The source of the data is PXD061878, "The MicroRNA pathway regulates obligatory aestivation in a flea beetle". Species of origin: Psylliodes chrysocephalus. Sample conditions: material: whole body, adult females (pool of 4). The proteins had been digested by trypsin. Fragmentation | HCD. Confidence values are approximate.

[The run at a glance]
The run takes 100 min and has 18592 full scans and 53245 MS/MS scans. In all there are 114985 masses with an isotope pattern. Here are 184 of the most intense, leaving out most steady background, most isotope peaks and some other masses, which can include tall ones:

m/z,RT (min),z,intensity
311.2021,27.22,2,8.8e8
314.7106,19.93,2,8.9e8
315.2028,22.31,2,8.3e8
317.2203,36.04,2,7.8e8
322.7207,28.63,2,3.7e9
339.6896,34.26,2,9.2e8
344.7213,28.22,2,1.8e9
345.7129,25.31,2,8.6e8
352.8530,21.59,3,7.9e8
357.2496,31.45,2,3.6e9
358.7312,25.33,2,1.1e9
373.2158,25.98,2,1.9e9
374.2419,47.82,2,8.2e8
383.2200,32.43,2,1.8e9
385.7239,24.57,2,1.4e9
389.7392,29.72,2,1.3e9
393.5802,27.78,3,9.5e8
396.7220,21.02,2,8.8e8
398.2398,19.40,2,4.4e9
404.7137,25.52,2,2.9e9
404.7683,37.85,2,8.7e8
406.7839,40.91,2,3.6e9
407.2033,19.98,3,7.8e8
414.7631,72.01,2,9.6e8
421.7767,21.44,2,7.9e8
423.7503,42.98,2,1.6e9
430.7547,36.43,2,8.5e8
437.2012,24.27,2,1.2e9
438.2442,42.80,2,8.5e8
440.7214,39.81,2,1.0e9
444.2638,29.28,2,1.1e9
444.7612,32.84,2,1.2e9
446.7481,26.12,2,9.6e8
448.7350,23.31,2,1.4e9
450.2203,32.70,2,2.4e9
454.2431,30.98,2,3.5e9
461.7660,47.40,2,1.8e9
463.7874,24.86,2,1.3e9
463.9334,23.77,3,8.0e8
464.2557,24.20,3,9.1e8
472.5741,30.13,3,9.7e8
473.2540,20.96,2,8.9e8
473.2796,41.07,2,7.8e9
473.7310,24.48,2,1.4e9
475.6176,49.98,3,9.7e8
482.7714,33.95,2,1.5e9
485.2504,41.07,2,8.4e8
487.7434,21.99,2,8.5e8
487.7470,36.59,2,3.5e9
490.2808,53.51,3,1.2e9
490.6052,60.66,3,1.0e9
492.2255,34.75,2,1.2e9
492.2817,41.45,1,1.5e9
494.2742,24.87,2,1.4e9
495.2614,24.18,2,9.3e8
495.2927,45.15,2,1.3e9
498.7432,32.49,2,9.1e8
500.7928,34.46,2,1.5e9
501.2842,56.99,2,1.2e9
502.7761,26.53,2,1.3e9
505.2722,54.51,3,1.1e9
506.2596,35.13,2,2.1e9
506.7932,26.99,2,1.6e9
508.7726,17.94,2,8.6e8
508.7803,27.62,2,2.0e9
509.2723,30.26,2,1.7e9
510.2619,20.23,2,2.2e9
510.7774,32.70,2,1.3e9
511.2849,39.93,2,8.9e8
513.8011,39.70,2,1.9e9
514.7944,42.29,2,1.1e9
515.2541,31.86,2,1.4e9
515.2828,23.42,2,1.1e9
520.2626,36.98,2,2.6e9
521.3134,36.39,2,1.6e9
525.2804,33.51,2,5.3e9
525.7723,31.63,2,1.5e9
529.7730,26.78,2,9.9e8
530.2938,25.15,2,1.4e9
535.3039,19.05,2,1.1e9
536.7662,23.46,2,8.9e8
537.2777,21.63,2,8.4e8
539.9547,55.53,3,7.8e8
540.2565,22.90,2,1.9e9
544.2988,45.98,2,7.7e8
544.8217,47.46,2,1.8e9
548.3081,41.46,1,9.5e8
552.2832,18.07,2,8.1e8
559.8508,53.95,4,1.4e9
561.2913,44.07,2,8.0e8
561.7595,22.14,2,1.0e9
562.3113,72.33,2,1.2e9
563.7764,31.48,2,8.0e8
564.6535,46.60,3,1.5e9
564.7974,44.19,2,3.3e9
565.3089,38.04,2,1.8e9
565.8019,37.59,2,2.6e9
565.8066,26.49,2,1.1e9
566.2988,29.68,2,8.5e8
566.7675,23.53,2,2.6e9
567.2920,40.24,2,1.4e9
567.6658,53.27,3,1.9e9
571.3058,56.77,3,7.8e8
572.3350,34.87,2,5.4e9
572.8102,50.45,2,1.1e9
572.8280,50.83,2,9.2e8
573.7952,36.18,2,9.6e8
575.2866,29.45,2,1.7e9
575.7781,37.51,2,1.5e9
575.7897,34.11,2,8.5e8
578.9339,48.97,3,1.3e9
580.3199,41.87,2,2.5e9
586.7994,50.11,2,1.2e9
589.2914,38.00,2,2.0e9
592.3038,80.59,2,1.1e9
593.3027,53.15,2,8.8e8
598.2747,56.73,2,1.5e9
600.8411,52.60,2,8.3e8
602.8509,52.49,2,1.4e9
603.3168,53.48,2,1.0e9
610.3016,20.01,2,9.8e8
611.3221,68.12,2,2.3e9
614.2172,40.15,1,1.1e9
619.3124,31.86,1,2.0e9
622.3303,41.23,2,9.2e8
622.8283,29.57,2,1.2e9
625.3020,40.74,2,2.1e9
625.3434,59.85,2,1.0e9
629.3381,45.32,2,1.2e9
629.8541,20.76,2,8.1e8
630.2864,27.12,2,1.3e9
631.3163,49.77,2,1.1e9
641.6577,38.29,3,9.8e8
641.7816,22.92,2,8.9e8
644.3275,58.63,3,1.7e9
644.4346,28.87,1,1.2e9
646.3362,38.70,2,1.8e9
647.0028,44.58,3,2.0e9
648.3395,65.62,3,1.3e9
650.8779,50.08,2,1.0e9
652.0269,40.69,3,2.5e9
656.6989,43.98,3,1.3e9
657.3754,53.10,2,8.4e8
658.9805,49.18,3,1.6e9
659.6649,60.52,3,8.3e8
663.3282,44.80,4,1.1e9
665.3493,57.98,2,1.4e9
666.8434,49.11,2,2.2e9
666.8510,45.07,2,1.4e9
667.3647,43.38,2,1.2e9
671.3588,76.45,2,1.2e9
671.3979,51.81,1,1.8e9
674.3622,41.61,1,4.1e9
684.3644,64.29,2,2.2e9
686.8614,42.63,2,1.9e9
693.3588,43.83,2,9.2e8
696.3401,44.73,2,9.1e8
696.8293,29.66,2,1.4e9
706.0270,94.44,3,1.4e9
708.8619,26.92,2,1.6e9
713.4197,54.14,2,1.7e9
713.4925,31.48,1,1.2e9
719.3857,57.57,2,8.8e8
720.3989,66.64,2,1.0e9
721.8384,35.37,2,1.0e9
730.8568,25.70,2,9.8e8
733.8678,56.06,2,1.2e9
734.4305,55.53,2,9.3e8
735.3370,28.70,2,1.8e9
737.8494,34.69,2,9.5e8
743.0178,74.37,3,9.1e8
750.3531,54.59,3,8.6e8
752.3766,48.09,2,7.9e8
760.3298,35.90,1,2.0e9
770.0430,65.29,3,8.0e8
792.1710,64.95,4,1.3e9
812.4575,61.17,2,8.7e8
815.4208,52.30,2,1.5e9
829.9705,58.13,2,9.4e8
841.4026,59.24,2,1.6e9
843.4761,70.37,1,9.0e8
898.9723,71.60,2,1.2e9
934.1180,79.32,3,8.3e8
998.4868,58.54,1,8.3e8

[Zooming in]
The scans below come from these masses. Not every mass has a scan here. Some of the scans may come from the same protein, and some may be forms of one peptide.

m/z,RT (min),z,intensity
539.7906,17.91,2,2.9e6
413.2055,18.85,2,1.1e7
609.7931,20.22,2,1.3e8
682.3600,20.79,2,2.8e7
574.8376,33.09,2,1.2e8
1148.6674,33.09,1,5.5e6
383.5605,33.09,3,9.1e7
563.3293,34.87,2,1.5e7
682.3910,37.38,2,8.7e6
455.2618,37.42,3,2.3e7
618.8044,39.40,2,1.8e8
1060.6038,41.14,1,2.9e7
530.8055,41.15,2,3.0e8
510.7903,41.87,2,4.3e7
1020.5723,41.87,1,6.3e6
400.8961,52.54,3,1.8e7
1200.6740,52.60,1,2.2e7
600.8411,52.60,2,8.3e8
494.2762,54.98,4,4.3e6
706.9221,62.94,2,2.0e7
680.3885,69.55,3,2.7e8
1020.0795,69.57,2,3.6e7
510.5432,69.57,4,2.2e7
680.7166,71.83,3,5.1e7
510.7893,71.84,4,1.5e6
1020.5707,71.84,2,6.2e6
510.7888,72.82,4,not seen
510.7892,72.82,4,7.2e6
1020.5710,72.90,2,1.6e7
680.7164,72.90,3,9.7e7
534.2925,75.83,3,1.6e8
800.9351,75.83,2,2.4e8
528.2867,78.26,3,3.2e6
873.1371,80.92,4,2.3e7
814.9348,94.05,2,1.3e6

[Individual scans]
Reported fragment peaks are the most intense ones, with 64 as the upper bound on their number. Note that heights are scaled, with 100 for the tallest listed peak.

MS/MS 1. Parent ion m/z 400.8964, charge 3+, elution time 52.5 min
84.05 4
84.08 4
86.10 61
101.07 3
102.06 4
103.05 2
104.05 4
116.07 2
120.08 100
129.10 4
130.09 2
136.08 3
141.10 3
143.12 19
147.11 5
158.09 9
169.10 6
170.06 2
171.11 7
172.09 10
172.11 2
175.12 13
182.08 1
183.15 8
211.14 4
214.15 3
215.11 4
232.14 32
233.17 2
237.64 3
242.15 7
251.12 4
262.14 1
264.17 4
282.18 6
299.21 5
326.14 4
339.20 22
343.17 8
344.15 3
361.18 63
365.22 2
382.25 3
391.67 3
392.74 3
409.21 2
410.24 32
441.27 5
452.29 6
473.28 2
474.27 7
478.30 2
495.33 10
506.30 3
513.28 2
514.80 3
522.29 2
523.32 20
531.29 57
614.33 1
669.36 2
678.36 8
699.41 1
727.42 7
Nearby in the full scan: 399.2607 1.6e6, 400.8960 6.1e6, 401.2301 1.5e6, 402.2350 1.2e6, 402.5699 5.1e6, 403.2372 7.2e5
Assigned peaks:
- 84.05: imm. E-H2O
- 86.10: imm. L/I
- 101.07: imm. Q
- 102.06: imm. E
- 120.08: imm. F
- 141.10: a2
- 143.12: int GI-CO
- 158.09: y1-NH3
- 169.10: b2
- 171.11: int GI
- 172.09: y3-H2O 2+
- 175.12: y1
- 183.15: int PI-CO
- 211.14: int PI
- 214.15: int IQ-CO
- 215.11: y2-NH3
- 232.14: y2
- 237.64: y4 2+
- 242.15: int IQ
- 264.17: b3-H2O
- 282.18: b3
- 339.20: int PIQ
- 343.17: y3-H2O
- 344.15: y3-NH3
- 361.18: y3
- 382.25: a4
- 410.24: b4
- 452.29: int PIQI
- 474.27: y4
- 495.33: a5
- 506.30: b5-NH3
- 513.28: y5-H2O
- 523.32: b5
- 531.29: y5
- 678.36: y6
- 727.42: b7
Ranking:
  APIQIFGIEGR (confidence 99%)

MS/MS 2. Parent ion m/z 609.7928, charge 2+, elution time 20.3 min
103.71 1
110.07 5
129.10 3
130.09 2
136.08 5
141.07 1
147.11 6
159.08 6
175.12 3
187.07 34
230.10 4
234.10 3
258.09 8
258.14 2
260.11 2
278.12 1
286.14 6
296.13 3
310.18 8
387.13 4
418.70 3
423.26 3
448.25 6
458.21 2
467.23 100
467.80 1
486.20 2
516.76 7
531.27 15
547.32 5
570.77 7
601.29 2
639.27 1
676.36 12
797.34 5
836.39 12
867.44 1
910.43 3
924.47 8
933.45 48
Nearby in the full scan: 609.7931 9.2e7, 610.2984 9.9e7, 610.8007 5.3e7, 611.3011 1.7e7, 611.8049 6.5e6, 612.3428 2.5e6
Assigned peaks:
- 159.08: a2
- 175.12: y1
- 187.07: b2
- 230.10: int PC[Carbamidomethyl]-CO
- 258.09: int PC[Carbamidomethyl]
- 258.14: a3
- 286.14: b3
- 387.13: int PC[Carbamidomethyl]E
- 418.70: y7 2+
- 448.25: y4
- 467.23: y8 2+
- 486.20: int EVPC[Carbamidomethyl]
- 516.76: y9 2+
- 547.32: y5
- 676.36: y6
- 836.39: y7
- 933.45: y8
Ranking:
  GEVPC[Carbamidomethyl]EVTTAR (confidence 99%)
Probably mixed in: GTHGSELDIYK, 2+, precursor 610.30. Ions: y1 147.11, b3 296.13, y2 310.18, y3 423.26, b8 797.34, b9 910.43, y8 924.47

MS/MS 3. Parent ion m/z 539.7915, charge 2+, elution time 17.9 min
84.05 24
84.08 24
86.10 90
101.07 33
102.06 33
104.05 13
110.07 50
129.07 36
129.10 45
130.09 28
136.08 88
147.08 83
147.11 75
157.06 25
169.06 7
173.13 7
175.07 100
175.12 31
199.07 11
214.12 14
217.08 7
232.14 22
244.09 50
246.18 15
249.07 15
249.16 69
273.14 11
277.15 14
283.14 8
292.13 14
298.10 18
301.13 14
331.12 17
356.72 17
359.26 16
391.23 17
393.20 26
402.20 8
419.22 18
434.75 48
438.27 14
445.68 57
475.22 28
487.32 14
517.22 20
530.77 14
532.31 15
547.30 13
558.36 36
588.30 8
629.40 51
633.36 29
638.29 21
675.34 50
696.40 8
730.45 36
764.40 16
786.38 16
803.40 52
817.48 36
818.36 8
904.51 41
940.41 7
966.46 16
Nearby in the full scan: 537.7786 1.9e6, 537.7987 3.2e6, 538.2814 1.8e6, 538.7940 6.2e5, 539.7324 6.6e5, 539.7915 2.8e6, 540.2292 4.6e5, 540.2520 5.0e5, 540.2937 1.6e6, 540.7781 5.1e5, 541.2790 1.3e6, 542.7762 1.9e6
Assigned peaks:
- 84.05: imm. Q-NH3
- 84.08: imm. K-NH3
- 86.10: imm. L/I
- 101.07: imm. Q
- 129.10: y1-H2O
- 130.09: y1-NH3
- 147.08: a2
- 147.11: y1
- 157.06: b2-H2O
- 175.07: b2
- 244.09: b3-H2O
- 246.18: y2
- 331.12: b4-H2O
- 356.72: y7-H2O 2+
- 359.26: y3
- 487.32: y4
- 558.36: y5
- 629.40: y6
- 730.45: y7
- 817.48: y8
- 904.51: y9
Ranking:
  SSSSTAAQLVK (confidence 99%)

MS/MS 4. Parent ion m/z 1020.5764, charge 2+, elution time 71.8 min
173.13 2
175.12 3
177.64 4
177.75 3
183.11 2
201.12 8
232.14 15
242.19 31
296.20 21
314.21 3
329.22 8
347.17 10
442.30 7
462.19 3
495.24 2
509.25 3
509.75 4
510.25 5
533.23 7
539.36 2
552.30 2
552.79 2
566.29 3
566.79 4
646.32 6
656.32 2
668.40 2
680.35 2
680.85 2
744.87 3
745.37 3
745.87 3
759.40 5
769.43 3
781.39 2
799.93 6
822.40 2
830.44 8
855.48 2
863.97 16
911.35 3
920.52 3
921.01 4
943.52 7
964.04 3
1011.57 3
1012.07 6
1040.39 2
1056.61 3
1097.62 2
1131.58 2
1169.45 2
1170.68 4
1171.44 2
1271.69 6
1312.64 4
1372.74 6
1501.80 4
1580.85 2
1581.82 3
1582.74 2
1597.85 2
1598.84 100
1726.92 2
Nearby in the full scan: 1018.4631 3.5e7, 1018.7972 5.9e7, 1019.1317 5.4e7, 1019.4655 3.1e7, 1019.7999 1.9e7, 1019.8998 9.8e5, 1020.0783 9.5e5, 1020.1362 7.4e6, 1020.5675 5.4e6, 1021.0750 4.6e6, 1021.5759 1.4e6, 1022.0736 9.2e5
Assigned peaks:
- 173.13: a2
- 175.12: y1
- 183.11: b2-H2O
- 201.12: b2
- 232.14: y2
- 242.19: int LK
- 296.20: b3-H2O
- 314.21: b3
- 329.22: int SLK
- 347.17: y3
- 442.30: b4
- 462.19: y4
- 533.23: y5
- 539.36: b5
- 646.32: y6
- 656.32: int PETTNL
- 668.40: b6
- 759.40: y7
- 799.93: y15 2+
- 830.44: y8
- 863.97: y16 2+
- 943.52: y9
- 964.04: y18 2+
- 1011.57: prec-H2O 2+
- 1012.07: prec-H2O 2+ iso1
- 1056.61: y10
- 1097.62: b10
- 1271.69: y12
- 1372.74: y13
- 1501.80: y14
- 1581.82: y15-NH3
- 1598.84: y15
- 1726.92: y16
Ranking:
  ISLKPETTNLLALLADN[Deamidated]GR (confidence 90%)

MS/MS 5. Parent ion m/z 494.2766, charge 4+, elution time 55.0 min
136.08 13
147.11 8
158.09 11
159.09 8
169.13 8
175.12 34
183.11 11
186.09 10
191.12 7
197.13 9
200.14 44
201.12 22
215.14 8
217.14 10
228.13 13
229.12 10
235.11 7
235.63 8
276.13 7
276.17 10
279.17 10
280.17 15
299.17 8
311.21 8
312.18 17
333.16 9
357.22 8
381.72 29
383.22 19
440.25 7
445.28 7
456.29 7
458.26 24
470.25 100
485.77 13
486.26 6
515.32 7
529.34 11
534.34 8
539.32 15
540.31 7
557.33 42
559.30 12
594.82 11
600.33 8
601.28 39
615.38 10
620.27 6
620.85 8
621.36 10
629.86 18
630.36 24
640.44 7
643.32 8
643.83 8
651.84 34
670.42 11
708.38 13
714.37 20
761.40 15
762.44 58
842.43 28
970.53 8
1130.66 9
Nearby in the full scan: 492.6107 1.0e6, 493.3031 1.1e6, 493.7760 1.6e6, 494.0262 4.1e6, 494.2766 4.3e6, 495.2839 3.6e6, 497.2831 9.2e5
Assigned peaks:
- 158.09: y1-NH3
- 175.12: y1
- 183.11: int TV-H2O
- 186.09: int NA
- 200.14: int IN-CO
- 201.12: int TV
- 228.13: int IN
- 235.63: y4 2+
- 276.17: int FK
- 279.17: b5 2+
- 299.17: int INA
- 312.18: y2
- 333.16: int NAF
- 357.22: b3
- 383.22: y3
- 440.25: b4-H2O
- 458.26: b4
- 470.25: y4
- 485.77: y8 2+
- 529.34: a5
- 539.32: b5-H2O
- 540.31: b5-NH3
- 557.33: b5
- 559.30: y9 2+
- 594.82: y10 2+
- 601.28: y5
- 620.85: b11-H2O 2+
- 629.86: b11 2+
- 643.32: y11-NH3 2+
- 643.83: y11-NH3 2+ iso1
- 651.84: y11 2+
- 670.42: b6
- 708.38: y12 2+
- 714.37: y6
- 842.43: y7
- 970.53: y8
- 1130.66: b10
Ranking:
  KLDTVINAFKQIMSAHR isolated at M+2 (confidence 99%)

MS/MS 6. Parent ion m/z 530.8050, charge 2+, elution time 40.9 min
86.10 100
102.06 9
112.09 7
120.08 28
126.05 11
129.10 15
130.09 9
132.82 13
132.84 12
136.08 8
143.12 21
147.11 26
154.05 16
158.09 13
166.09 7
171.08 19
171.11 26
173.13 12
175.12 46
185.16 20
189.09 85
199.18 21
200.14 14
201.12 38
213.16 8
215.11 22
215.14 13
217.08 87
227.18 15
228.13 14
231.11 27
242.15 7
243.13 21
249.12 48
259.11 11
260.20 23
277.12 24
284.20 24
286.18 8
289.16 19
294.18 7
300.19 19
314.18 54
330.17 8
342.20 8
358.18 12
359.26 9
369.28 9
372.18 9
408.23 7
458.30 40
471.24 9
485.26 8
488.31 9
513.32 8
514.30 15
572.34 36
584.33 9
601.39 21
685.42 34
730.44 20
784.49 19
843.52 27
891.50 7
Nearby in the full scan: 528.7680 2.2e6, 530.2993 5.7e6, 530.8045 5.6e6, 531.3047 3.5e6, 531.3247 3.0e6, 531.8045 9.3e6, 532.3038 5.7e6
Assigned peaks:
- 86.10: imm. L/I
- 102.06: a1
- 120.08: imm. F
- 129.10: y1-H2O
- 130.09: y1-NH3
- 147.11: y1
- 249.12: a2
- 259.11: b2-H2O
- 260.20: y2
- 277.12: b2
- 358.18: b3-H2O
- 458.30: y4
- 572.34: y5
- 685.42: y6
- 784.49: y7
Ranking:
  EFVINPTIK (confidence 99%)

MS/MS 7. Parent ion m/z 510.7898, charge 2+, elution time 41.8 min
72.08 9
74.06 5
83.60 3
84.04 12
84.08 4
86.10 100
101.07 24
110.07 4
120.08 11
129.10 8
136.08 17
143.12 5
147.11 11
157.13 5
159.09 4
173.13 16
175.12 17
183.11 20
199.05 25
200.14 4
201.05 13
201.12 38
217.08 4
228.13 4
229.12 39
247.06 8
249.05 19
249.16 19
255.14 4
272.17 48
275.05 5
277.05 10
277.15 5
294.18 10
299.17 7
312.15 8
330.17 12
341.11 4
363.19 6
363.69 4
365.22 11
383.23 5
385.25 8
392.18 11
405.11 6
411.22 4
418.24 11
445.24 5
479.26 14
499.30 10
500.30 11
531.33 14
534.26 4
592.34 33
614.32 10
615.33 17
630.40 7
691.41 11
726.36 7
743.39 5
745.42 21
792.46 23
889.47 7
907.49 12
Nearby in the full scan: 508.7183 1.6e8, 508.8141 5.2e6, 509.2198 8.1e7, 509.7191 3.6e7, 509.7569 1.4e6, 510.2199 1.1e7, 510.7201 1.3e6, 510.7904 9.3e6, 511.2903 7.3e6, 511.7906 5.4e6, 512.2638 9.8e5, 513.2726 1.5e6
Assigned peaks:
- 72.08: imm. V
- 74.06: imm. T
- 84.08: imm. K-NH3
- 86.10: imm. L/I
- 120.08: imm. F
- 129.10: y1-H2O
- 147.11: y1
- 200.14: int IN-CO
- 201.12: a2
- 217.08: int DT
- 228.13: int IN
- 229.12: b2
- 277.15: y2-NH3
- 294.18: y2
- 299.17: int INA
- 312.15: b3-H2O
- 330.17: b3
- 365.22: y3
- 411.22: b4-H2O
- 445.24: y8-H2O 2+
- 479.26: y4
- 592.34: y5
- 691.41: y6
- 792.46: y7
- 889.47: y8-H2O
- 907.49: y8
Ranking:
  LDTVINAFK (confidence 99%)
Probably mixed in: LYDVLGVSR, 2+, precursor 511.29. Ions: y1 175.12, b3 392.18, y4 418.24, y5 531.33, y6 630.40, y7 745.42

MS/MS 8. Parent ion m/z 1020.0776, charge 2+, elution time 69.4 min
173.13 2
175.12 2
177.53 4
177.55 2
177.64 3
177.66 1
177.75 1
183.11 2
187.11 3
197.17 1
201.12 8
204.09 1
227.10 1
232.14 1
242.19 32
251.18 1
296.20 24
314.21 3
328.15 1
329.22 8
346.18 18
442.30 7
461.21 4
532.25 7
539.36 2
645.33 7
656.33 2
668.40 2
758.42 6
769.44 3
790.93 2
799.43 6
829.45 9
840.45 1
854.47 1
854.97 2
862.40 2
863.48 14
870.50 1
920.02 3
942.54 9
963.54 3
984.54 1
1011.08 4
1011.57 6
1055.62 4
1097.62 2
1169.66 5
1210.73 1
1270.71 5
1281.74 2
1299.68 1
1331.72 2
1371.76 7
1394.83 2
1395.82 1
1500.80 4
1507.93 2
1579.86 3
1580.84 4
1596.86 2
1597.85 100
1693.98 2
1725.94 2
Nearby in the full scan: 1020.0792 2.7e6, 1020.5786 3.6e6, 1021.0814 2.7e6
Compared with scan 4, this peptide measures about 1.00 Da lighter. Shared peaks include scan 4's b2, b3, b4, b5, b6, b10, y1 and y2. Moved by the same mass: that scan's y4 to 461.21, y5 to 532.25, y6 to 645.33, y7 to 758.42, y8 to 829.45.
Assigned peaks:
- 173.13: a2
- 175.12: y1
- 183.11: b2-H2O
- 201.12: b2
- 227.10: int PE
- 232.14: y2
- 242.19: int LK
- 296.20: b3-H2O
- 314.21: b3
- 328.15: int PET
- 329.22: int SLK
- 346.18: y3
- 442.30: b4
- 461.21: y4
- 532.25: y5
- 539.36: b5
- 645.33: y6
- 656.33: int PETTNL
- 668.40: b6
- 758.42: y7
- 799.43: y15 2+
- 829.45: y8
- 854.47: y16-H2O 2+
- 854.97: y16-NH3 2+
- 863.48: y16 2+
- 870.50: b8
- 920.02: y17 2+
- 942.54: y9
- 963.54: y18 2+
- 984.54: b9
- 1011.08: prec-H2O 2+
- 1011.57: prec-NH3 2+
- 1055.62: y10
- 1097.62: b10
- 1169.66: y11
- 1270.71: y12
- 1281.74: b12
- 1371.76: y13
- 1394.83: b13
- 1500.80: y14
- 1579.86: y15-H2O
- 1580.84: y15-NH3
- 1597.85: y15
- 1693.98: b16
- 1725.94: y16
Ranking:
  ISLKPETTNLLALLADNGR (confidence 99%)

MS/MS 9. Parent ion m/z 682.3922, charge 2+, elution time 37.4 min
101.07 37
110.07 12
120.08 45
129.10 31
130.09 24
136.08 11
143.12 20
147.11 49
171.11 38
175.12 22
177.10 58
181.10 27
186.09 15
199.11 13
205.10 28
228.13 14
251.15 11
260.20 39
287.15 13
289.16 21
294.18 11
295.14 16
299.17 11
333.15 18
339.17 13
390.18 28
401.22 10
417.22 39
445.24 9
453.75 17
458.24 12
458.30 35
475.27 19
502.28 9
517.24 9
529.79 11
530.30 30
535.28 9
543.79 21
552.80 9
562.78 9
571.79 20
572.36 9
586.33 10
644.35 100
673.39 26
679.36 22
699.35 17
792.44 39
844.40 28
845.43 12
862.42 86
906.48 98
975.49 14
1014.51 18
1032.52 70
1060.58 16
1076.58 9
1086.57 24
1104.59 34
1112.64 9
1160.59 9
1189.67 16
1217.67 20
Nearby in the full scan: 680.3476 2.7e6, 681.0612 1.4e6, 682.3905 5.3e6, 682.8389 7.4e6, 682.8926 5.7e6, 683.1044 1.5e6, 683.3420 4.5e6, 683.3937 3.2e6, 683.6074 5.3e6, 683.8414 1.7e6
Against scan 6, the neutral mass is about 303.17 Da heavier. The peaks in common include scan 6's y1, y2 and y4.
Assigned peaks:
- 120.08: imm. F
- 129.10: y1-H2O
- 130.09: y1-NH3
- 147.11: y1
- 260.20: y2
- 287.15: b2-NH3
- 445.24: b7-NH3 2+
- 453.75: b7 2+
- 458.30: y4
- 543.79: b9-H2O 2+
- 552.80: b9 2+
- 673.39: prec-H2O 2+
- 679.36: b5
- 792.44: b6
- 906.48: b7
- 1086.57: b9-H2O
- 1104.59: b9
- 1189.67: a10
- 1217.67: b10
Ranking:
  FREFVINPTIK (confidence 99%)

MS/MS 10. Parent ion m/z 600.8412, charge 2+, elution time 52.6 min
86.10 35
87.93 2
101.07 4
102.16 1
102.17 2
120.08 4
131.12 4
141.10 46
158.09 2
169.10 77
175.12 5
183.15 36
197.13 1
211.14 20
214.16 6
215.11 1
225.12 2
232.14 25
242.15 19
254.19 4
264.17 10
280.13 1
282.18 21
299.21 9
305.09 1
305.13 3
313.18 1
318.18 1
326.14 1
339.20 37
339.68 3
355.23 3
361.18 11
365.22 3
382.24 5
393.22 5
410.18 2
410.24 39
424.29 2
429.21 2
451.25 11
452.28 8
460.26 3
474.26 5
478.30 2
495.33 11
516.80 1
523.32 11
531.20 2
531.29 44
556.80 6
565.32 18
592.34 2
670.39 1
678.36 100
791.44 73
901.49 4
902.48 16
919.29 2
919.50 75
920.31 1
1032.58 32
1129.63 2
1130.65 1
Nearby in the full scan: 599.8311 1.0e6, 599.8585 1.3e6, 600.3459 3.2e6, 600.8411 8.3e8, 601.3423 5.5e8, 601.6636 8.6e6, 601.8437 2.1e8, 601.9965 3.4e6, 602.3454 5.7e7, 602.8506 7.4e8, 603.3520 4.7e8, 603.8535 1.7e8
Same neutral mass as scan 1, at another charge and at about the same time. The peaks in common include scan 1's b4, b5, y1, y2, y3, y4, y5 and y6.
Assigned peaks:
- 86.10: imm. L/I
- 101.07: imm. Q
- 120.08: imm. F
- 141.10: a2
- 158.09: y1-NH3
- 169.10: b2
- 175.12: y1
- 183.15: int PI-CO
- 211.14: int PI
- 214.16: int IQ-CO
- 215.11: y2-NH3
- 232.14: y2
- 242.15: int IQ
- 254.19: a3
- 264.17: b3-H2O
- 282.18: b3
- 318.18: int IFG
- 339.20: int PIQ
- 339.68: y6 2+
- 355.23: int IQI
- 361.18: y3
- 382.24: a4
- 393.22: b4-NH3
- 410.24: b4
- 451.25: y8-H2O 2+
- 452.28: int PIQI
- 460.26: y8 2+
- 474.26: y4
- 495.33: a5
- 516.80: y9 2+
- 523.32: b5
- 531.29: y5
- 556.80: y10-NH3 2+
- 565.32: y10 2+
- 670.39: b6
- 678.36: y6
- 791.44: y7
- 901.49: y8-H2O
- 902.48: y8-NH3
- 919.50: y8
- 1032.58: y9
- 1129.63: y10
Ranking:
  APIQIFGIEGR (confidence 99%)

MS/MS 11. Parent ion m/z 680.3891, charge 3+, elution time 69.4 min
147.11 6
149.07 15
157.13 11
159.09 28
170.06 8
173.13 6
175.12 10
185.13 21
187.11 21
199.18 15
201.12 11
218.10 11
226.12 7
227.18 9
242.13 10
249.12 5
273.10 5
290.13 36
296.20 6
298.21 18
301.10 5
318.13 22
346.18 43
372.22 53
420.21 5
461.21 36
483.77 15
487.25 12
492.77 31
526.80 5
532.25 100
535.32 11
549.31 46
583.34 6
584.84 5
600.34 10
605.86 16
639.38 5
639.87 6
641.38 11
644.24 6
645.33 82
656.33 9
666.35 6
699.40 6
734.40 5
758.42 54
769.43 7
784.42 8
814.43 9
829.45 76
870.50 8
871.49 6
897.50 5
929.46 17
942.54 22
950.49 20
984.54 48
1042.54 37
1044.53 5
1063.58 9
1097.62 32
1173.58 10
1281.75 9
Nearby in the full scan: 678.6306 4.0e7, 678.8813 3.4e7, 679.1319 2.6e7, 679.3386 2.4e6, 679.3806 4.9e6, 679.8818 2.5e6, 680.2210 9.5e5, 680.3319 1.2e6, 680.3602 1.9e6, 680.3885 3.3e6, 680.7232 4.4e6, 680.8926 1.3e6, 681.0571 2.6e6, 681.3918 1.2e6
Same neutral mass as scan 8, at another charge and at about the same time. Recurring here: that scan's y1, y3, y4, y5, y6, y7, y8 and y9.
Assigned peaks:
- 157.13: int LA-CO
- 173.13: a2
- 175.12: y1
- 185.13: int LA
- 199.18: int LL-CO
- 201.12: b2
- 227.18: int LL
- 296.20: b3-H2O
- 298.21: int LLA
- 346.18: y3
- 461.21: y4
- 483.77: b9-H2O 2+
- 492.77: b9 2+
- 532.25: y5
- 549.31: b10 2+
- 605.86: b11 2+
- 641.38: b12 2+
- 645.33: y6
- 656.33: int PETTNL
- 758.42: y7
- 829.45: y8
- 870.50: b8
- 942.54: y9
- 984.54: b9
- 1097.62: b10
- 1281.75: b12
Ranking:
  ISLKPETTNLLALLADNGR (confidence 99%)

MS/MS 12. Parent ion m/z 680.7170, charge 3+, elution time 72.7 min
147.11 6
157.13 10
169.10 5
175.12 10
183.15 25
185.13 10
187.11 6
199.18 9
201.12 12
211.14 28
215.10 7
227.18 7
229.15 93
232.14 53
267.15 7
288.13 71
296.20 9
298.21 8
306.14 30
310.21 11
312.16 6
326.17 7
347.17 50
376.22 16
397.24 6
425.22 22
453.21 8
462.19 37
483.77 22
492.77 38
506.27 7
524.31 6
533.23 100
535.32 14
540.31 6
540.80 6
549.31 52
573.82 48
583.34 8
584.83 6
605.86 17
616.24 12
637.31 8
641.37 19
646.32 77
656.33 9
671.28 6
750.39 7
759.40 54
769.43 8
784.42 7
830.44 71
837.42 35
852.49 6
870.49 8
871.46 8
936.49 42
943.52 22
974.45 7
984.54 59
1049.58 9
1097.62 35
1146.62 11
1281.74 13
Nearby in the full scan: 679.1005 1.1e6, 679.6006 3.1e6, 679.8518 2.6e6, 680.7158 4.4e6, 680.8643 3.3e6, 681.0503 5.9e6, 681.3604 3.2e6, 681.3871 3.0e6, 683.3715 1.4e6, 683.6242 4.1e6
Same neutral mass as scan 4, at another charge. Shared peaks include scan 4's y2, y3, y4, y5, y6, y7, y8 and y9.
Assigned peaks:
- 157.13: int LA-CO
- 175.12: y1
- 185.13: int LA
- 199.18: int LL-CO
- 201.12: b2
- 227.18: int LL
- 232.14: y2
- 296.20: b3-H2O
- 298.21: int LLA
- 347.17: y3
- 376.22: b7-H2O 2+
- 462.19: y4
- 483.77: b9-H2O 2+
- 492.77: b9 2+
- 533.23: y5
- 540.31: b10-H2O 2+
- 540.80: b10-NH3 2+
- 549.31: b10 2+
- 605.86: b11 2+
- 641.37: b12 2+
- 646.32: y6
- 656.33: int PETTNL
- 759.40: y7
- 830.44: y8
- 852.49: b8-H2O
- 870.49: b8
- 943.52: y9
- 984.54: b9
- 1097.62: b10
- 1281.74: b12
Ranking:
  ISLKPETTNLLALLADN[Deamidated]GR (confidence 99%)

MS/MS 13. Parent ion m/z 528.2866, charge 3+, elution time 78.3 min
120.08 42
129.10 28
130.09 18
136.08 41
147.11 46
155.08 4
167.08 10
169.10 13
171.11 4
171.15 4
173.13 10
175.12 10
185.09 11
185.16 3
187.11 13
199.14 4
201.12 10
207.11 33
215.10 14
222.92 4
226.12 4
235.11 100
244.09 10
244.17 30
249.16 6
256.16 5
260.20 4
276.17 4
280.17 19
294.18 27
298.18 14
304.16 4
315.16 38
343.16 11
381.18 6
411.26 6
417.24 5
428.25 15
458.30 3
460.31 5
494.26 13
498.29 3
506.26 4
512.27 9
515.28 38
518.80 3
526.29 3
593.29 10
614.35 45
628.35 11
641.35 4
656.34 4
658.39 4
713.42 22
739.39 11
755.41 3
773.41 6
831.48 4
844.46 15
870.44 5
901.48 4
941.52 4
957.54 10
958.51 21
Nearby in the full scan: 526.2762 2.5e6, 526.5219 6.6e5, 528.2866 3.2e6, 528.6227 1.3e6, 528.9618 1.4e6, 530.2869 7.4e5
Assigned peaks:
- 129.10: y1-H2O
- 130.09: y1-NH3
- 147.11: y1
- 187.11: a2
- 215.10: b2
- 226.12: y2-H2O
- 280.17: int PSI-H2O
- 298.18: int PSI
- 315.16: y3
- 381.18: b4-H2O
- 411.26: int PSII
- 428.25: y4
- 494.26: b5-H2O
- 512.27: b5
- 515.28: y5
- 614.35: y6
- 713.42: y7
- 739.39: b8
- 844.46: y8
- 870.44: b9
- 901.48: y9
- 958.51: y10
Ranking:
  VDPSIIGGMVVSIAD[Dehydrated]K (confidence 90%)

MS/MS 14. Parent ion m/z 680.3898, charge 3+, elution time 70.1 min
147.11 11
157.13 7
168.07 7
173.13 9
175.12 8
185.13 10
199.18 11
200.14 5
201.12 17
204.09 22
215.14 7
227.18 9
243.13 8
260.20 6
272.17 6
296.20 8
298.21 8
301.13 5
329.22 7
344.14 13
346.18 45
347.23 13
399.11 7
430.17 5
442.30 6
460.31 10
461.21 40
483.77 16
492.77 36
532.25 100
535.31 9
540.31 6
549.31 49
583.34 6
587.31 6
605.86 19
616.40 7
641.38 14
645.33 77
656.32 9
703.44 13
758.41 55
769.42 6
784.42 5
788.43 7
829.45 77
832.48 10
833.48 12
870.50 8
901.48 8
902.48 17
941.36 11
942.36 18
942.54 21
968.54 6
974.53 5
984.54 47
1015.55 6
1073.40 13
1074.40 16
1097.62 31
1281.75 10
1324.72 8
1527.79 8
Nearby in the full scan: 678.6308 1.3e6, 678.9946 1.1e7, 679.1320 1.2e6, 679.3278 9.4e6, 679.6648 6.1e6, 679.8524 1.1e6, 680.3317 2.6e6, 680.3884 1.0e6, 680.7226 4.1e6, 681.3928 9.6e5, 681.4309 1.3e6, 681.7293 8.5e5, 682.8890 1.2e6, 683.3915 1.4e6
Same precursor as scan 11. Recurring here: that scan's y1, y3, y4, y5, y6, y7, y8 and y9.
Assigned peaks:
- 157.13: int LA-CO
- 173.13: a2
- 175.12: y1
- 185.13: int LA
- 199.18: int LL-CO
- 201.12: b2
- 227.18: int LL
- 296.20: b3-H2O
- 298.21: int LLA
- 329.22: int SLK
- 346.18: y3
- 442.30: b4
- 461.21: y4
- 483.77: b9-H2O 2+
- 492.77: b9 2+
- 532.25: y5
- 540.31: b10-H2O 2+
- 549.31: b10 2+
- 605.86: b11 2+
- 641.38: b12 2+
- 645.33: y6
- 656.32: int PETTNL
- 758.41: y7
- 829.45: y8
- 870.50: b8
- 942.54: y9
- 984.54: b9
- 1097.62: b10
- 1281.75: b12
Ranking:
  ISLKPETTNLLALLADNGR (confidence 99%)

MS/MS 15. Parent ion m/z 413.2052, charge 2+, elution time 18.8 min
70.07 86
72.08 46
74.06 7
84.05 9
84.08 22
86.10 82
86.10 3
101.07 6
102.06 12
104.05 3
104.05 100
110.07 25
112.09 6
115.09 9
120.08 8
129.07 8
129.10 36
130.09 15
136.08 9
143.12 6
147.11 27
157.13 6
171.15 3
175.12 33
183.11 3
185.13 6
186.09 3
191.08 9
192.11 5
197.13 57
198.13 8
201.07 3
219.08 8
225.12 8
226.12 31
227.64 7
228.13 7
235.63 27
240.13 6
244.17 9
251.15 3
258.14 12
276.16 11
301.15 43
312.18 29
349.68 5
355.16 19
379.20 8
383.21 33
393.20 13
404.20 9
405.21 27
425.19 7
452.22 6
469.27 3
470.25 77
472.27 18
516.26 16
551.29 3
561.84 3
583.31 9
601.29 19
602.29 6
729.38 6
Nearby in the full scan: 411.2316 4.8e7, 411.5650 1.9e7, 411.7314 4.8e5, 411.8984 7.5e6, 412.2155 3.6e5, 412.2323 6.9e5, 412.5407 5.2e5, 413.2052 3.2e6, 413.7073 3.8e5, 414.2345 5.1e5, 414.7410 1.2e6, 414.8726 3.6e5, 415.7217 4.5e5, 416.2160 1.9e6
Assigned peaks:
- 84.05: a1
- 86.10: imm. L/I
- 101.07: imm. Q
- 104.05: imm. M
- 110.07: imm. H
- 112.09: imm. R-NH3
- 175.12: y1
- 191.08: int MS-CO
- 197.13: a2
- 201.07: int MS-H2O
- 219.08: int MS
- 225.12: b2
- 235.63: y4 2+
- 301.15: y5 2+
- 312.18: y2
- 383.21: y3
- 404.20: prec-H2O 2+
- 425.19: b4-H2O
- 470.25: y4
Ranking:
  [Gln->pyro-Glu]-QIMSAHR (confidence 99%)

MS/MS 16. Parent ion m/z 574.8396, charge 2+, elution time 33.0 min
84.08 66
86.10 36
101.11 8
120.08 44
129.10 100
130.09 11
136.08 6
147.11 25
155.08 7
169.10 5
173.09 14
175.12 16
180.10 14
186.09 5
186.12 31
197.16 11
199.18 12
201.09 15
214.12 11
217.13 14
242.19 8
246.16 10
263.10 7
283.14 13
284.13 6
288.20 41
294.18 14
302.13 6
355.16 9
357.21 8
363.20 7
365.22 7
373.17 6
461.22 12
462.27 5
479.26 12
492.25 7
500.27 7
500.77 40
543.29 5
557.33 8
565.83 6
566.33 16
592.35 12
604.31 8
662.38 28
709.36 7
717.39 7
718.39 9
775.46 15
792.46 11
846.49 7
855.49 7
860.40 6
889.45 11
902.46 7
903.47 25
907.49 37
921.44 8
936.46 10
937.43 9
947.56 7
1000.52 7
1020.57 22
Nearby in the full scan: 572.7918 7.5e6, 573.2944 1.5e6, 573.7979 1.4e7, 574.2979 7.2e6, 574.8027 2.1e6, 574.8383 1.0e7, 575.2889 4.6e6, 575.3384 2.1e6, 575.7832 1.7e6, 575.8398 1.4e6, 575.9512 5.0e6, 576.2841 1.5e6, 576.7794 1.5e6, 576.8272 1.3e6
Compared with scan 7, the neutral mass is about 128.10 Da heavier. Shared peaks include that scan's y1, y2, y3, y4, y5, y7 and y8. Shifted by that mass: that scan's b2 to 357.21 (b3 here).
Assigned peaks:
- 84.08: imm. K-NH3
- 86.10: imm. L/I
- 101.11: a1
- 120.08: imm. F
- 129.10: y1-H2O
- 130.09: y1-NH3
- 147.11: y1
- 242.19: b2
- 294.18: y2
- 357.21: b3
- 365.22: y3
- 479.26: y4
- 557.33: b5
- 565.83: prec-H2O 2+
- 566.33: prec-NH3 2+
- 592.35: y5
- 792.46: y7
- 855.49: b8
- 907.49: y8
- 1020.57: y9
Ranking:
  KLDTVINAFK (confidence 99%)
Probably mixed in: AETAISLVSTR, 2+, precursor 574.32. Ions: y1 175.12, b2 201.09, b3 302.13, y3 363.20, b4 373.17, y4 462.27, y6 662.38, y7 775.46, y9 947.56

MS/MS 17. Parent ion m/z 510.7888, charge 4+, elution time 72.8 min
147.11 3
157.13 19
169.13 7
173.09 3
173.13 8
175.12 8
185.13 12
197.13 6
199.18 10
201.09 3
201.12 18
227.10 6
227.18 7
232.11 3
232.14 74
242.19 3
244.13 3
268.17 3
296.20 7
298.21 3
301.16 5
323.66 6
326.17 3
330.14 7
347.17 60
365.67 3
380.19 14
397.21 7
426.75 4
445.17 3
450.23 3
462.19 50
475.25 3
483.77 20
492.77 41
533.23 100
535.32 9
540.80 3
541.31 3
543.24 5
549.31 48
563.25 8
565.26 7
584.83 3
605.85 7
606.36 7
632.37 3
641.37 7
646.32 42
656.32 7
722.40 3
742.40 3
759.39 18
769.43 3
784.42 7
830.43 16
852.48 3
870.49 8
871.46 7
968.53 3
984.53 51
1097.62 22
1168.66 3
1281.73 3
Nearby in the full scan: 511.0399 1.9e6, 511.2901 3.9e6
The same neutral mass as scan 12, at another charge and at about the same time. The peaks in common include that scan's b12 2+, y1, y2, y3, y4, y5, y6 and y8.
Assigned peaks:
- 157.13: int LA-CO
- 173.13: a2
- 175.12: y1
- 185.13: int LA
- 199.18: int LL-CO
- 201.12: b2
- 227.10: int PE
- 227.18: int LL
- 232.14: y2
- 242.19: int LK
- 296.20: b3-H2O
- 298.21: int LLA
- 323.66: y6 2+
- 330.14: y3-NH3
- 347.17: y3
- 426.75: b8-H2O 2+
- 445.17: y4-NH3
- 462.19: y4
- 483.77: b9-H2O 2+
- 492.77: b9 2+
- 533.23: y5
- 540.80: b10-NH3 2+
- 543.24: int PETTN
- 549.31: b10 2+
- 605.85: b11 2+
- 606.36: b11 2+ iso1
- 632.37: b12-H2O 2+
- 641.37: b12 2+
- 646.32: y6
- 656.32: int PETTNL
- 742.40: y14-H2O 2+
- 830.43: y8
- 852.48: b8-H2O
- 870.49: b8
- 984.53: b9
- 1097.62: b10
- 1281.73: b12
Ranking:
  ISLKPETTNLLALLADN[Deamidated]GR (confidence 99%)

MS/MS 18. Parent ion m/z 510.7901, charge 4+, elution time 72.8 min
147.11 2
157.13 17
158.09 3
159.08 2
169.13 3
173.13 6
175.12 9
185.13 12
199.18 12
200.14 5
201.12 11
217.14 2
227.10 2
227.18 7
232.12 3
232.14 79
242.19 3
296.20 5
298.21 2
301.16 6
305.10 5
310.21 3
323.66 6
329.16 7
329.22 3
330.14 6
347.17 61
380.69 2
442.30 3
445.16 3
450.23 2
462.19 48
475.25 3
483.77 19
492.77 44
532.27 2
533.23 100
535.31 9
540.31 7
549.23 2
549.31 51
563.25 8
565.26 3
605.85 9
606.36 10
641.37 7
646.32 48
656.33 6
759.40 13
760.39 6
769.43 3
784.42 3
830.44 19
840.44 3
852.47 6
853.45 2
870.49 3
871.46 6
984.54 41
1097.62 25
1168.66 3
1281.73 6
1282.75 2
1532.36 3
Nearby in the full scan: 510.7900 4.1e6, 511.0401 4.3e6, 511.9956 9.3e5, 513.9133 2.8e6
Same neutral mass as scan 12, in a different charge state and at about the same time. Shared peaks include scan 12's y1, y2, y3, y4, y5, y6, y7 and y8.
Assigned peaks:
- 157.13: int LA-CO
- 158.09: y1-NH3
- 173.13: a2
- 175.12: y1
- 185.13: int LA
- 199.18: int LL-CO
- 201.12: b2
- 227.10: int PE
- 227.18: int LL
- 232.14: y2
- 242.19: int LK
- 296.20: b3-H2O
- 298.21: int LLA
- 323.66: y6 2+
- 329.16: y3-H2O
- 329.22: int SLK
- 330.14: y3-NH3
- 347.17: y3
- 442.30: b4
- 445.16: y4-NH3
- 462.19: y4
- 483.77: b9-H2O 2+
- 492.77: b9 2+
- 533.23: y5
- 540.31: b10-H2O 2+
- 549.31: b10 2+
- 605.85: b11 2+
- 606.36: b11 2+ iso1
- 641.37: b12 2+
- 646.32: y6
- 656.33: int PETTNL
- 759.40: y7
- 830.44: y8
- 870.49: b8
- 984.54: b9
- 1097.62: b10
Ranking:
  ISLKPETTNLLALLADN[Deamidated]GR (confidence 99%)

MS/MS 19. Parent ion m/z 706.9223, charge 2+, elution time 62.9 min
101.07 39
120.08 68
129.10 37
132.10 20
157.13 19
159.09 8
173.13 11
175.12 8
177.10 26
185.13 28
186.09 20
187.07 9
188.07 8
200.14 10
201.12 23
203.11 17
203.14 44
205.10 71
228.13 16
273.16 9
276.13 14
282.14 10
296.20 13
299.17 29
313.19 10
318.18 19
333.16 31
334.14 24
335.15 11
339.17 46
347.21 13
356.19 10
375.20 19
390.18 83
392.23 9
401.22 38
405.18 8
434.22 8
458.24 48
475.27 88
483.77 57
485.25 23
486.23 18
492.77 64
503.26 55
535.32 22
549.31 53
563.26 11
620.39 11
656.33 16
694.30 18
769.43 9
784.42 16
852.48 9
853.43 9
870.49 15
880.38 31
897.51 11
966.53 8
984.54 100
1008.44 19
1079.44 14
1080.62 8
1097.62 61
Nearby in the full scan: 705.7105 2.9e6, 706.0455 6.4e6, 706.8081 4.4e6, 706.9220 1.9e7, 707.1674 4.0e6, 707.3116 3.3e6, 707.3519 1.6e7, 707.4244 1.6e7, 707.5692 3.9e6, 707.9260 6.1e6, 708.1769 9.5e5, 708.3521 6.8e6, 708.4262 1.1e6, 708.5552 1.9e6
Compared with scan 8, the neutral mass is about 626.31 Da lighter. The peaks in common include that scan's b2, b8, b9 and b10. Moved by the same mass: that scan's y7 to 132.10 (y1 here), y8 to 203.14 (y2 here).
Assigned peaks:
- 132.10: y1
- 173.13: a2
- 185.13: y2-H2O
- 201.12: b2
- 203.14: y2
- 296.20: b3-H2O
- 483.77: b9-H2O 2+
- 492.77: b9 2+
- 549.31: b10 2+
- 656.33: int PETTNL
- 852.48: b8-H2O
- 870.49: b8
- 966.53: b9-H2O
- 984.54: b9
- 1097.62: b10
Ranking:
  ISLKPETTNLLAL (confidence 99%)

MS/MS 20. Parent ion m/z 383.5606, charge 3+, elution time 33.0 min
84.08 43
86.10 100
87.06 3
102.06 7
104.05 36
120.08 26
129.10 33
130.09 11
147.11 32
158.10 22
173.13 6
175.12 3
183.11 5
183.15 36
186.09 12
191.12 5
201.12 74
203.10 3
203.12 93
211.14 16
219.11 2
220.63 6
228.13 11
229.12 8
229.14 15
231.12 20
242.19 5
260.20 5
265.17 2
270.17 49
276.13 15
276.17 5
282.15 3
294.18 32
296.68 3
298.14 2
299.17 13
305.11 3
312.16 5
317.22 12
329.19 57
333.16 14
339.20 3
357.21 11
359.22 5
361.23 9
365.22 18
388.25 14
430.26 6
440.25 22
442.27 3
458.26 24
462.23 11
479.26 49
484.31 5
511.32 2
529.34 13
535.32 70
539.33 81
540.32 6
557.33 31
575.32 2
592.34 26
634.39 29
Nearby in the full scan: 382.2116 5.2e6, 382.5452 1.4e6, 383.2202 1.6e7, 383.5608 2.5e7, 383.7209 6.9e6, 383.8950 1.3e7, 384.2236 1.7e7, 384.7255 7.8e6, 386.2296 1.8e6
Same neutral mass as scan 16, in a different charge state and at about the same time. Shared peaks include that scan's b2, b3, b5, y1, y2, y3, y4 and y5.
Assigned peaks:
- 84.08: imm. K-NH3
- 86.10: imm. L/I
- 87.06: imm. N
- 120.08: imm. F
- 129.10: y1-H2O
- 130.09: y1-NH3
- 147.11: y1
- 173.13: int TV-CO
- 183.11: y3 2+
- 186.09: int NA
- 191.12: int AF-CO
- 201.12: int TV
- 219.11: int AF
- 220.63: b4-H2O 2+
- 228.13: int IN
- 229.12: int LD
- 242.19: b2
- 276.17: y2-H2O
- 294.18: y2
- 296.68: y5 2+
- 299.17: int INA
- 333.16: int NAF
- 339.20: b3-H2O
- 357.21: b3
- 365.22: y3
- 440.25: b4-H2O
- 458.26: b4
- 462.23: y4-NH3
- 479.26: y4
- 529.34: a5
- 557.33: b5
- 575.32: y5-NH3
- 592.34: y5
Ranking:
  KLDTVINAFK (confidence 99%)
Probably mixed in: MVFAGLK, 2+, precursor 383.22. Ions: b2 231.12, y2 260.20, y3 317.22, y4 388.25, y5 535.32, y6 634.39

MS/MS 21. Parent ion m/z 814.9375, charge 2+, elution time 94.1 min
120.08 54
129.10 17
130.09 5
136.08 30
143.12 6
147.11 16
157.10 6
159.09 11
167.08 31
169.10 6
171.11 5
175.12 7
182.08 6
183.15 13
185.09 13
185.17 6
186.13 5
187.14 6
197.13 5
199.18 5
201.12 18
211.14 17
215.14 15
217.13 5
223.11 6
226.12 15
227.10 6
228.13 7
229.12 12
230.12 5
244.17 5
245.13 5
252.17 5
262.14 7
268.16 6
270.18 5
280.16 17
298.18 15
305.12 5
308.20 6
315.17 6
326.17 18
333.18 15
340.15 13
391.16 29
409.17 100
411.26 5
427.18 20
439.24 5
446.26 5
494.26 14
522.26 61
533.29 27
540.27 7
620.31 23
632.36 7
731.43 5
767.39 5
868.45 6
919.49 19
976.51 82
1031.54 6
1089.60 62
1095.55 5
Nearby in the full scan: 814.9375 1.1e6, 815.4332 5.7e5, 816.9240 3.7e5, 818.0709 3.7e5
Assigned peaks:
- 129.10: y1-H2O
- 130.09: y1-NH3
- 143.12: int IG-CO
- 147.11: y1
- 157.10: int PS-CO
- 167.08: int PS-H2O
- 171.11: int IG
- 185.09: int PS
- 201.12: int SI
- 228.13: int IGG
- 262.14: y2
- 280.16: int PSI-H2O
- 298.18: int PSI
- 315.17: y3-H2O
- 333.18: y3
- 340.15: b3
- 409.17: b4-H2O
- 411.26: int PSII
- 427.18: b4
- 446.26: y4
- 522.26: b5-H2O
- 533.29: y5
- 540.27: b5
- 632.36: y6
- 731.43: y7
- 767.39: b8
- 919.49: y9
- 976.51: y10
- 1089.60: y11
Ranking:
  [Formyl]-VDPSIIGGMVVSIADK (confidence 90%)

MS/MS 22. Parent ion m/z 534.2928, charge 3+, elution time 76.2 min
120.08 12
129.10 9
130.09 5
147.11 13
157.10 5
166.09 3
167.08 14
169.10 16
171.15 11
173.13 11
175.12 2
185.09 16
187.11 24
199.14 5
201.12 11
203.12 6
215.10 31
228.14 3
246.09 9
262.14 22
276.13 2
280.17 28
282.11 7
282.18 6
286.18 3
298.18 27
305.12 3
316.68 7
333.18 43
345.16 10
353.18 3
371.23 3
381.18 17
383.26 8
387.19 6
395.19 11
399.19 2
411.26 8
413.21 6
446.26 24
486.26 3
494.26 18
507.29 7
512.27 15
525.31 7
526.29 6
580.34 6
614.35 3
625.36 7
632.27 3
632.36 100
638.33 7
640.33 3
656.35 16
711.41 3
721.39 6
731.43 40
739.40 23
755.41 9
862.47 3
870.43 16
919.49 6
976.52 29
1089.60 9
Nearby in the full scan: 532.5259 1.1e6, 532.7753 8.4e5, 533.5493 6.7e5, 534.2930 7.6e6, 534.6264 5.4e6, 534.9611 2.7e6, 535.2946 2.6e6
Relative to scan 13, the neutral mass is about 18.02 Da heavier. The peaks in common include scan 13's b2, b5, b8, b9 and y1. Shifted by that mass: that scan's y3 to 333.18, y4 to 446.26, y6 to 632.36, y7 to 731.43, y8 to 862.47.
Assigned peaks:
- 129.10: y1-H2O
- 130.09: y1-NH3
- 147.11: y1
- 157.10: int PS-CO
- 167.08: int PS-H2O
- 171.15: int VV-CO
- 173.13: int SI-CO
- 185.09: int PS
- 187.11: a2
- 199.14: int VV
- 201.12: int SI
- 215.10: b2
- 228.14: int IGG
- 246.09: int GGM
- 262.14: y2
- 280.17: int PSI-H2O
- 286.18: int VVS
- 298.18: int PSI
- 316.68: y6 2+
- 333.18: y3
- 345.16: int GGMV
- 371.23: int SIIG
- 381.18: b4-H2O
- 387.19: int SIAD
- 399.19: b4
- 411.26: int PSII
- 413.21: int DPSI
- 446.26: y4
- 494.26: b5-H2O
- 512.27: b5
- 525.31: int PSIIGG
- 614.35: y6-H2O
- 625.36: b6
- 632.36: y6
- 711.41: a8
- 721.39: b8-H2O
- 731.43: y7
- 739.40: b8
- 862.47: y8
- 870.43: b9
- 919.49: y9
- 976.52: y10
- 1089.60: y11
Ranking:
  VDPSIIGGMVVSIADK (confidence 99%)

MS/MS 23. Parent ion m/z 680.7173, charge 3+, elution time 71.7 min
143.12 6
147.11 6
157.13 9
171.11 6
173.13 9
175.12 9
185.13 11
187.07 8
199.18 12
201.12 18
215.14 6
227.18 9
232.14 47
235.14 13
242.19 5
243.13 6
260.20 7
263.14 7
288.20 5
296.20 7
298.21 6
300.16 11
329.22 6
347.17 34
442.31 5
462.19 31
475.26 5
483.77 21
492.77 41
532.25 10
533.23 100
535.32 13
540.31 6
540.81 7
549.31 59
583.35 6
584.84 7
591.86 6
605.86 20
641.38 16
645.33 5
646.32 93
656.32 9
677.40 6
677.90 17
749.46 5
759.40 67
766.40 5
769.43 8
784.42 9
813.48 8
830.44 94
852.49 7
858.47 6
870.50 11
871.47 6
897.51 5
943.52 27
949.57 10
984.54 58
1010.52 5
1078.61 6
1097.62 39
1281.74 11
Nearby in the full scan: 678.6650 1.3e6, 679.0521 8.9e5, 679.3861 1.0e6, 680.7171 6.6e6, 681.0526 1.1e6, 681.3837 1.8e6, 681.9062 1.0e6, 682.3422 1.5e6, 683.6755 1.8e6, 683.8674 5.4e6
The same precursor as scan 12. Shared peaks include that scan's y2, y3, y4, y5, y6, y7, y8 and y9.
Assigned peaks:
- 157.13: int LA-CO
- 173.13: a2
- 175.12: y1
- 185.13: int LA
- 187.07: int AD
- 199.18: int LL-CO
- 201.12: b2
- 227.18: int LL
- 232.14: y2
- 242.19: int LK
- 296.20: b3-H2O
- 298.21: int LLA
- 300.16: int LAD
- 329.22: int SLK
- 347.17: y3
- 442.31: b4
- 462.19: y4
- 483.77: b9-H2O 2+
- 492.77: b9 2+
- 533.23: y5
- 540.31: b10-H2O 2+
- 540.81: b10-NH3 2+
- 549.31: b10 2+
- 605.86: b11 2+
- 641.38: b12 2+
- 646.32: y6
- 656.32: int PETTNL
- 759.40: y7
- 830.44: y8
- 852.49: b8-H2O
- 943.52: y9
- 984.54: b9
- 1097.62: b10
- 1281.74: b12
Ranking:
  ISLKPETTNLLALLADN[Deamidated]GR (confidence 99%)

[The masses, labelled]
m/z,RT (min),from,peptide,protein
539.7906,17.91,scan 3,SSSSTAAQLVK,Oligomycin sensitivity conferral protein (A0A9P0CPJ2)
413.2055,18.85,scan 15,[Gln->pyro-Glu]-QIMSAHR,Oligomycin sensitivity conferral protein (A0A9P0CPJ2)
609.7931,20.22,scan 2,GEVPC[Carbamidomethyl]EVTTAR,Oligomycin sensitivity conferral protein (A0A9P0CPJ2)
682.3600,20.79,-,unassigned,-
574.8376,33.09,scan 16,KLDTVINAFK,Oligomycin sensitivity conferral protein (A0A9P0CPJ2)
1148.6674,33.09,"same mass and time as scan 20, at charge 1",KLDTVINAFK,Oligomycin sensitivity conferral protein (A0A9P0CPJ2)
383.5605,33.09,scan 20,KLDTVINAFK,Oligomycin sensitivity conferral protein (A0A9P0CPJ2)
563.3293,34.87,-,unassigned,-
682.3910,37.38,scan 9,FREFVINPTIK,Oligomycin sensitivity conferral protein (A0A9P0CPJ2)
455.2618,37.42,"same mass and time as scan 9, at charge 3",FREFVINPTIK,Oligomycin sensitivity conferral protein (A0A9P0CPJ2)
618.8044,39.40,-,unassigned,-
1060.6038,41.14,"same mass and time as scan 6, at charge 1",EFVINPTIK,Oligomycin sensitivity conferral protein (A0A9P0CPJ2)
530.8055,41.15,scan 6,EFVINPTIK,Oligomycin sensitivity conferral protein (A0A9P0CPJ2)
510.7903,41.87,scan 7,LDTVINAFK,Oligomycin sensitivity conferral protein (A0A9P0CPJ2)
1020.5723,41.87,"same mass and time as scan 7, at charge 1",LDTVINAFK,Oligomycin sensitivity conferral protein (A0A9P0CPJ2)
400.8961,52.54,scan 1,APIQIFGIEGR,Oligomycin sensitivity conferral protein (A0A9P0CPJ2)
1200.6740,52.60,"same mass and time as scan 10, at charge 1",APIQIFGIEGR,Oligomycin sensitivity conferral protein (A0A9P0CPJ2)
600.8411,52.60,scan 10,APIQIFGIEGR,Oligomycin sensitivity conferral protein (A0A9P0CPJ2)
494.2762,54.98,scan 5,KLDTVINAFKQIMSAHR isolated at M+2,Oligomycin sensitivity conferral protein (A0A9P0CPJ2)
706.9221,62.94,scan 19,ISLKPETTNLLAL,Oligomycin sensitivity conferral protein (A0A9P0CPJ2)
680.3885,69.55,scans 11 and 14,ISLKPETTNLLALLADNGR,Oligomycin sensitivity conferral protein (A0A9P0CPJ2)
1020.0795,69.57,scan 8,ISLKPETTNLLALLADNGR,Oligomycin sensitivity conferral protein (A0A9P0CPJ2)
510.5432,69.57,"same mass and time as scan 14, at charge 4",ISLKPETTNLLALLADNGR,Oligomycin sensitivity conferral protein (A0A9P0CPJ2)
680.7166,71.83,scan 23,ISLKPETTNLLALLADN[Deamidated]GR,Oligomycin sensitivity conferral protein (A0A9P0CPJ2)
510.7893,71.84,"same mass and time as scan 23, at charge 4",ISLKPETTNLLALLADN[Deamidated]GR,Oligomycin sensitivity conferral protein (A0A9P0CPJ2)
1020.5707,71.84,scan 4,ISLKPETTNLLALLADN[Deamidated]GR,Oligomycin sensitivity conferral protein (A0A9P0CPJ2)
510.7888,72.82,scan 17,ISLKPETTNLLALLADN[Deamidated]GR,Oligomycin sensitivity conferral protein (A0A9P0CPJ2)
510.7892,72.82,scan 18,ISLKPETTNLLALLADN[Deamidated]GR,Oligomycin sensitivity conferral protein (A0A9P0CPJ2)
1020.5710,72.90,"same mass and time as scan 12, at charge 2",ISLKPETTNLLALLADN[Deamidated]GR,Oligomycin sensitivity conferral protein (A0A9P0CPJ2)
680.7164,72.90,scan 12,ISLKPETTNLLALLADN[Deamidated]GR,Oligomycin sensitivity conferral protein (A0A9P0CPJ2)
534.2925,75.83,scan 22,VDPSIIGGMVVSIADK,Oligomycin sensitivity conferral protein (A0A9P0CPJ2)
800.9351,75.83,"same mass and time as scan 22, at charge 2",VDPSIIGGMVVSIADK,Oligomycin sensitivity conferral protein (A0A9P0CPJ2)
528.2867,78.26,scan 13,VDPSIIGGMVVSIAD[Dehydrated]K,Oligomycin sensitivity conferral protein (A0A9P0CPJ2)
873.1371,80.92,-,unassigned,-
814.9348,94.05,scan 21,[Formyl]-VDPSIIGGMVVSIADK,Oligomycin sensitivity conferral protein (A0A9P0CPJ2)

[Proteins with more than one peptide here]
- Scans 1, 2, 3, 4, 5, 6, 7, 8, 9, 10, 11, 12, 13, 14, 15, 16, 17, 18, 19, 20, 21, 22 and 23: 12 peptides of Oligomycin sensitivity conferral protein (PSYICH_LOCUS4849, A0A9P0CPJ2). These scans cover residues 14-35, 70-80, 95-113, 116-143 and 173-188 of its 209 residues.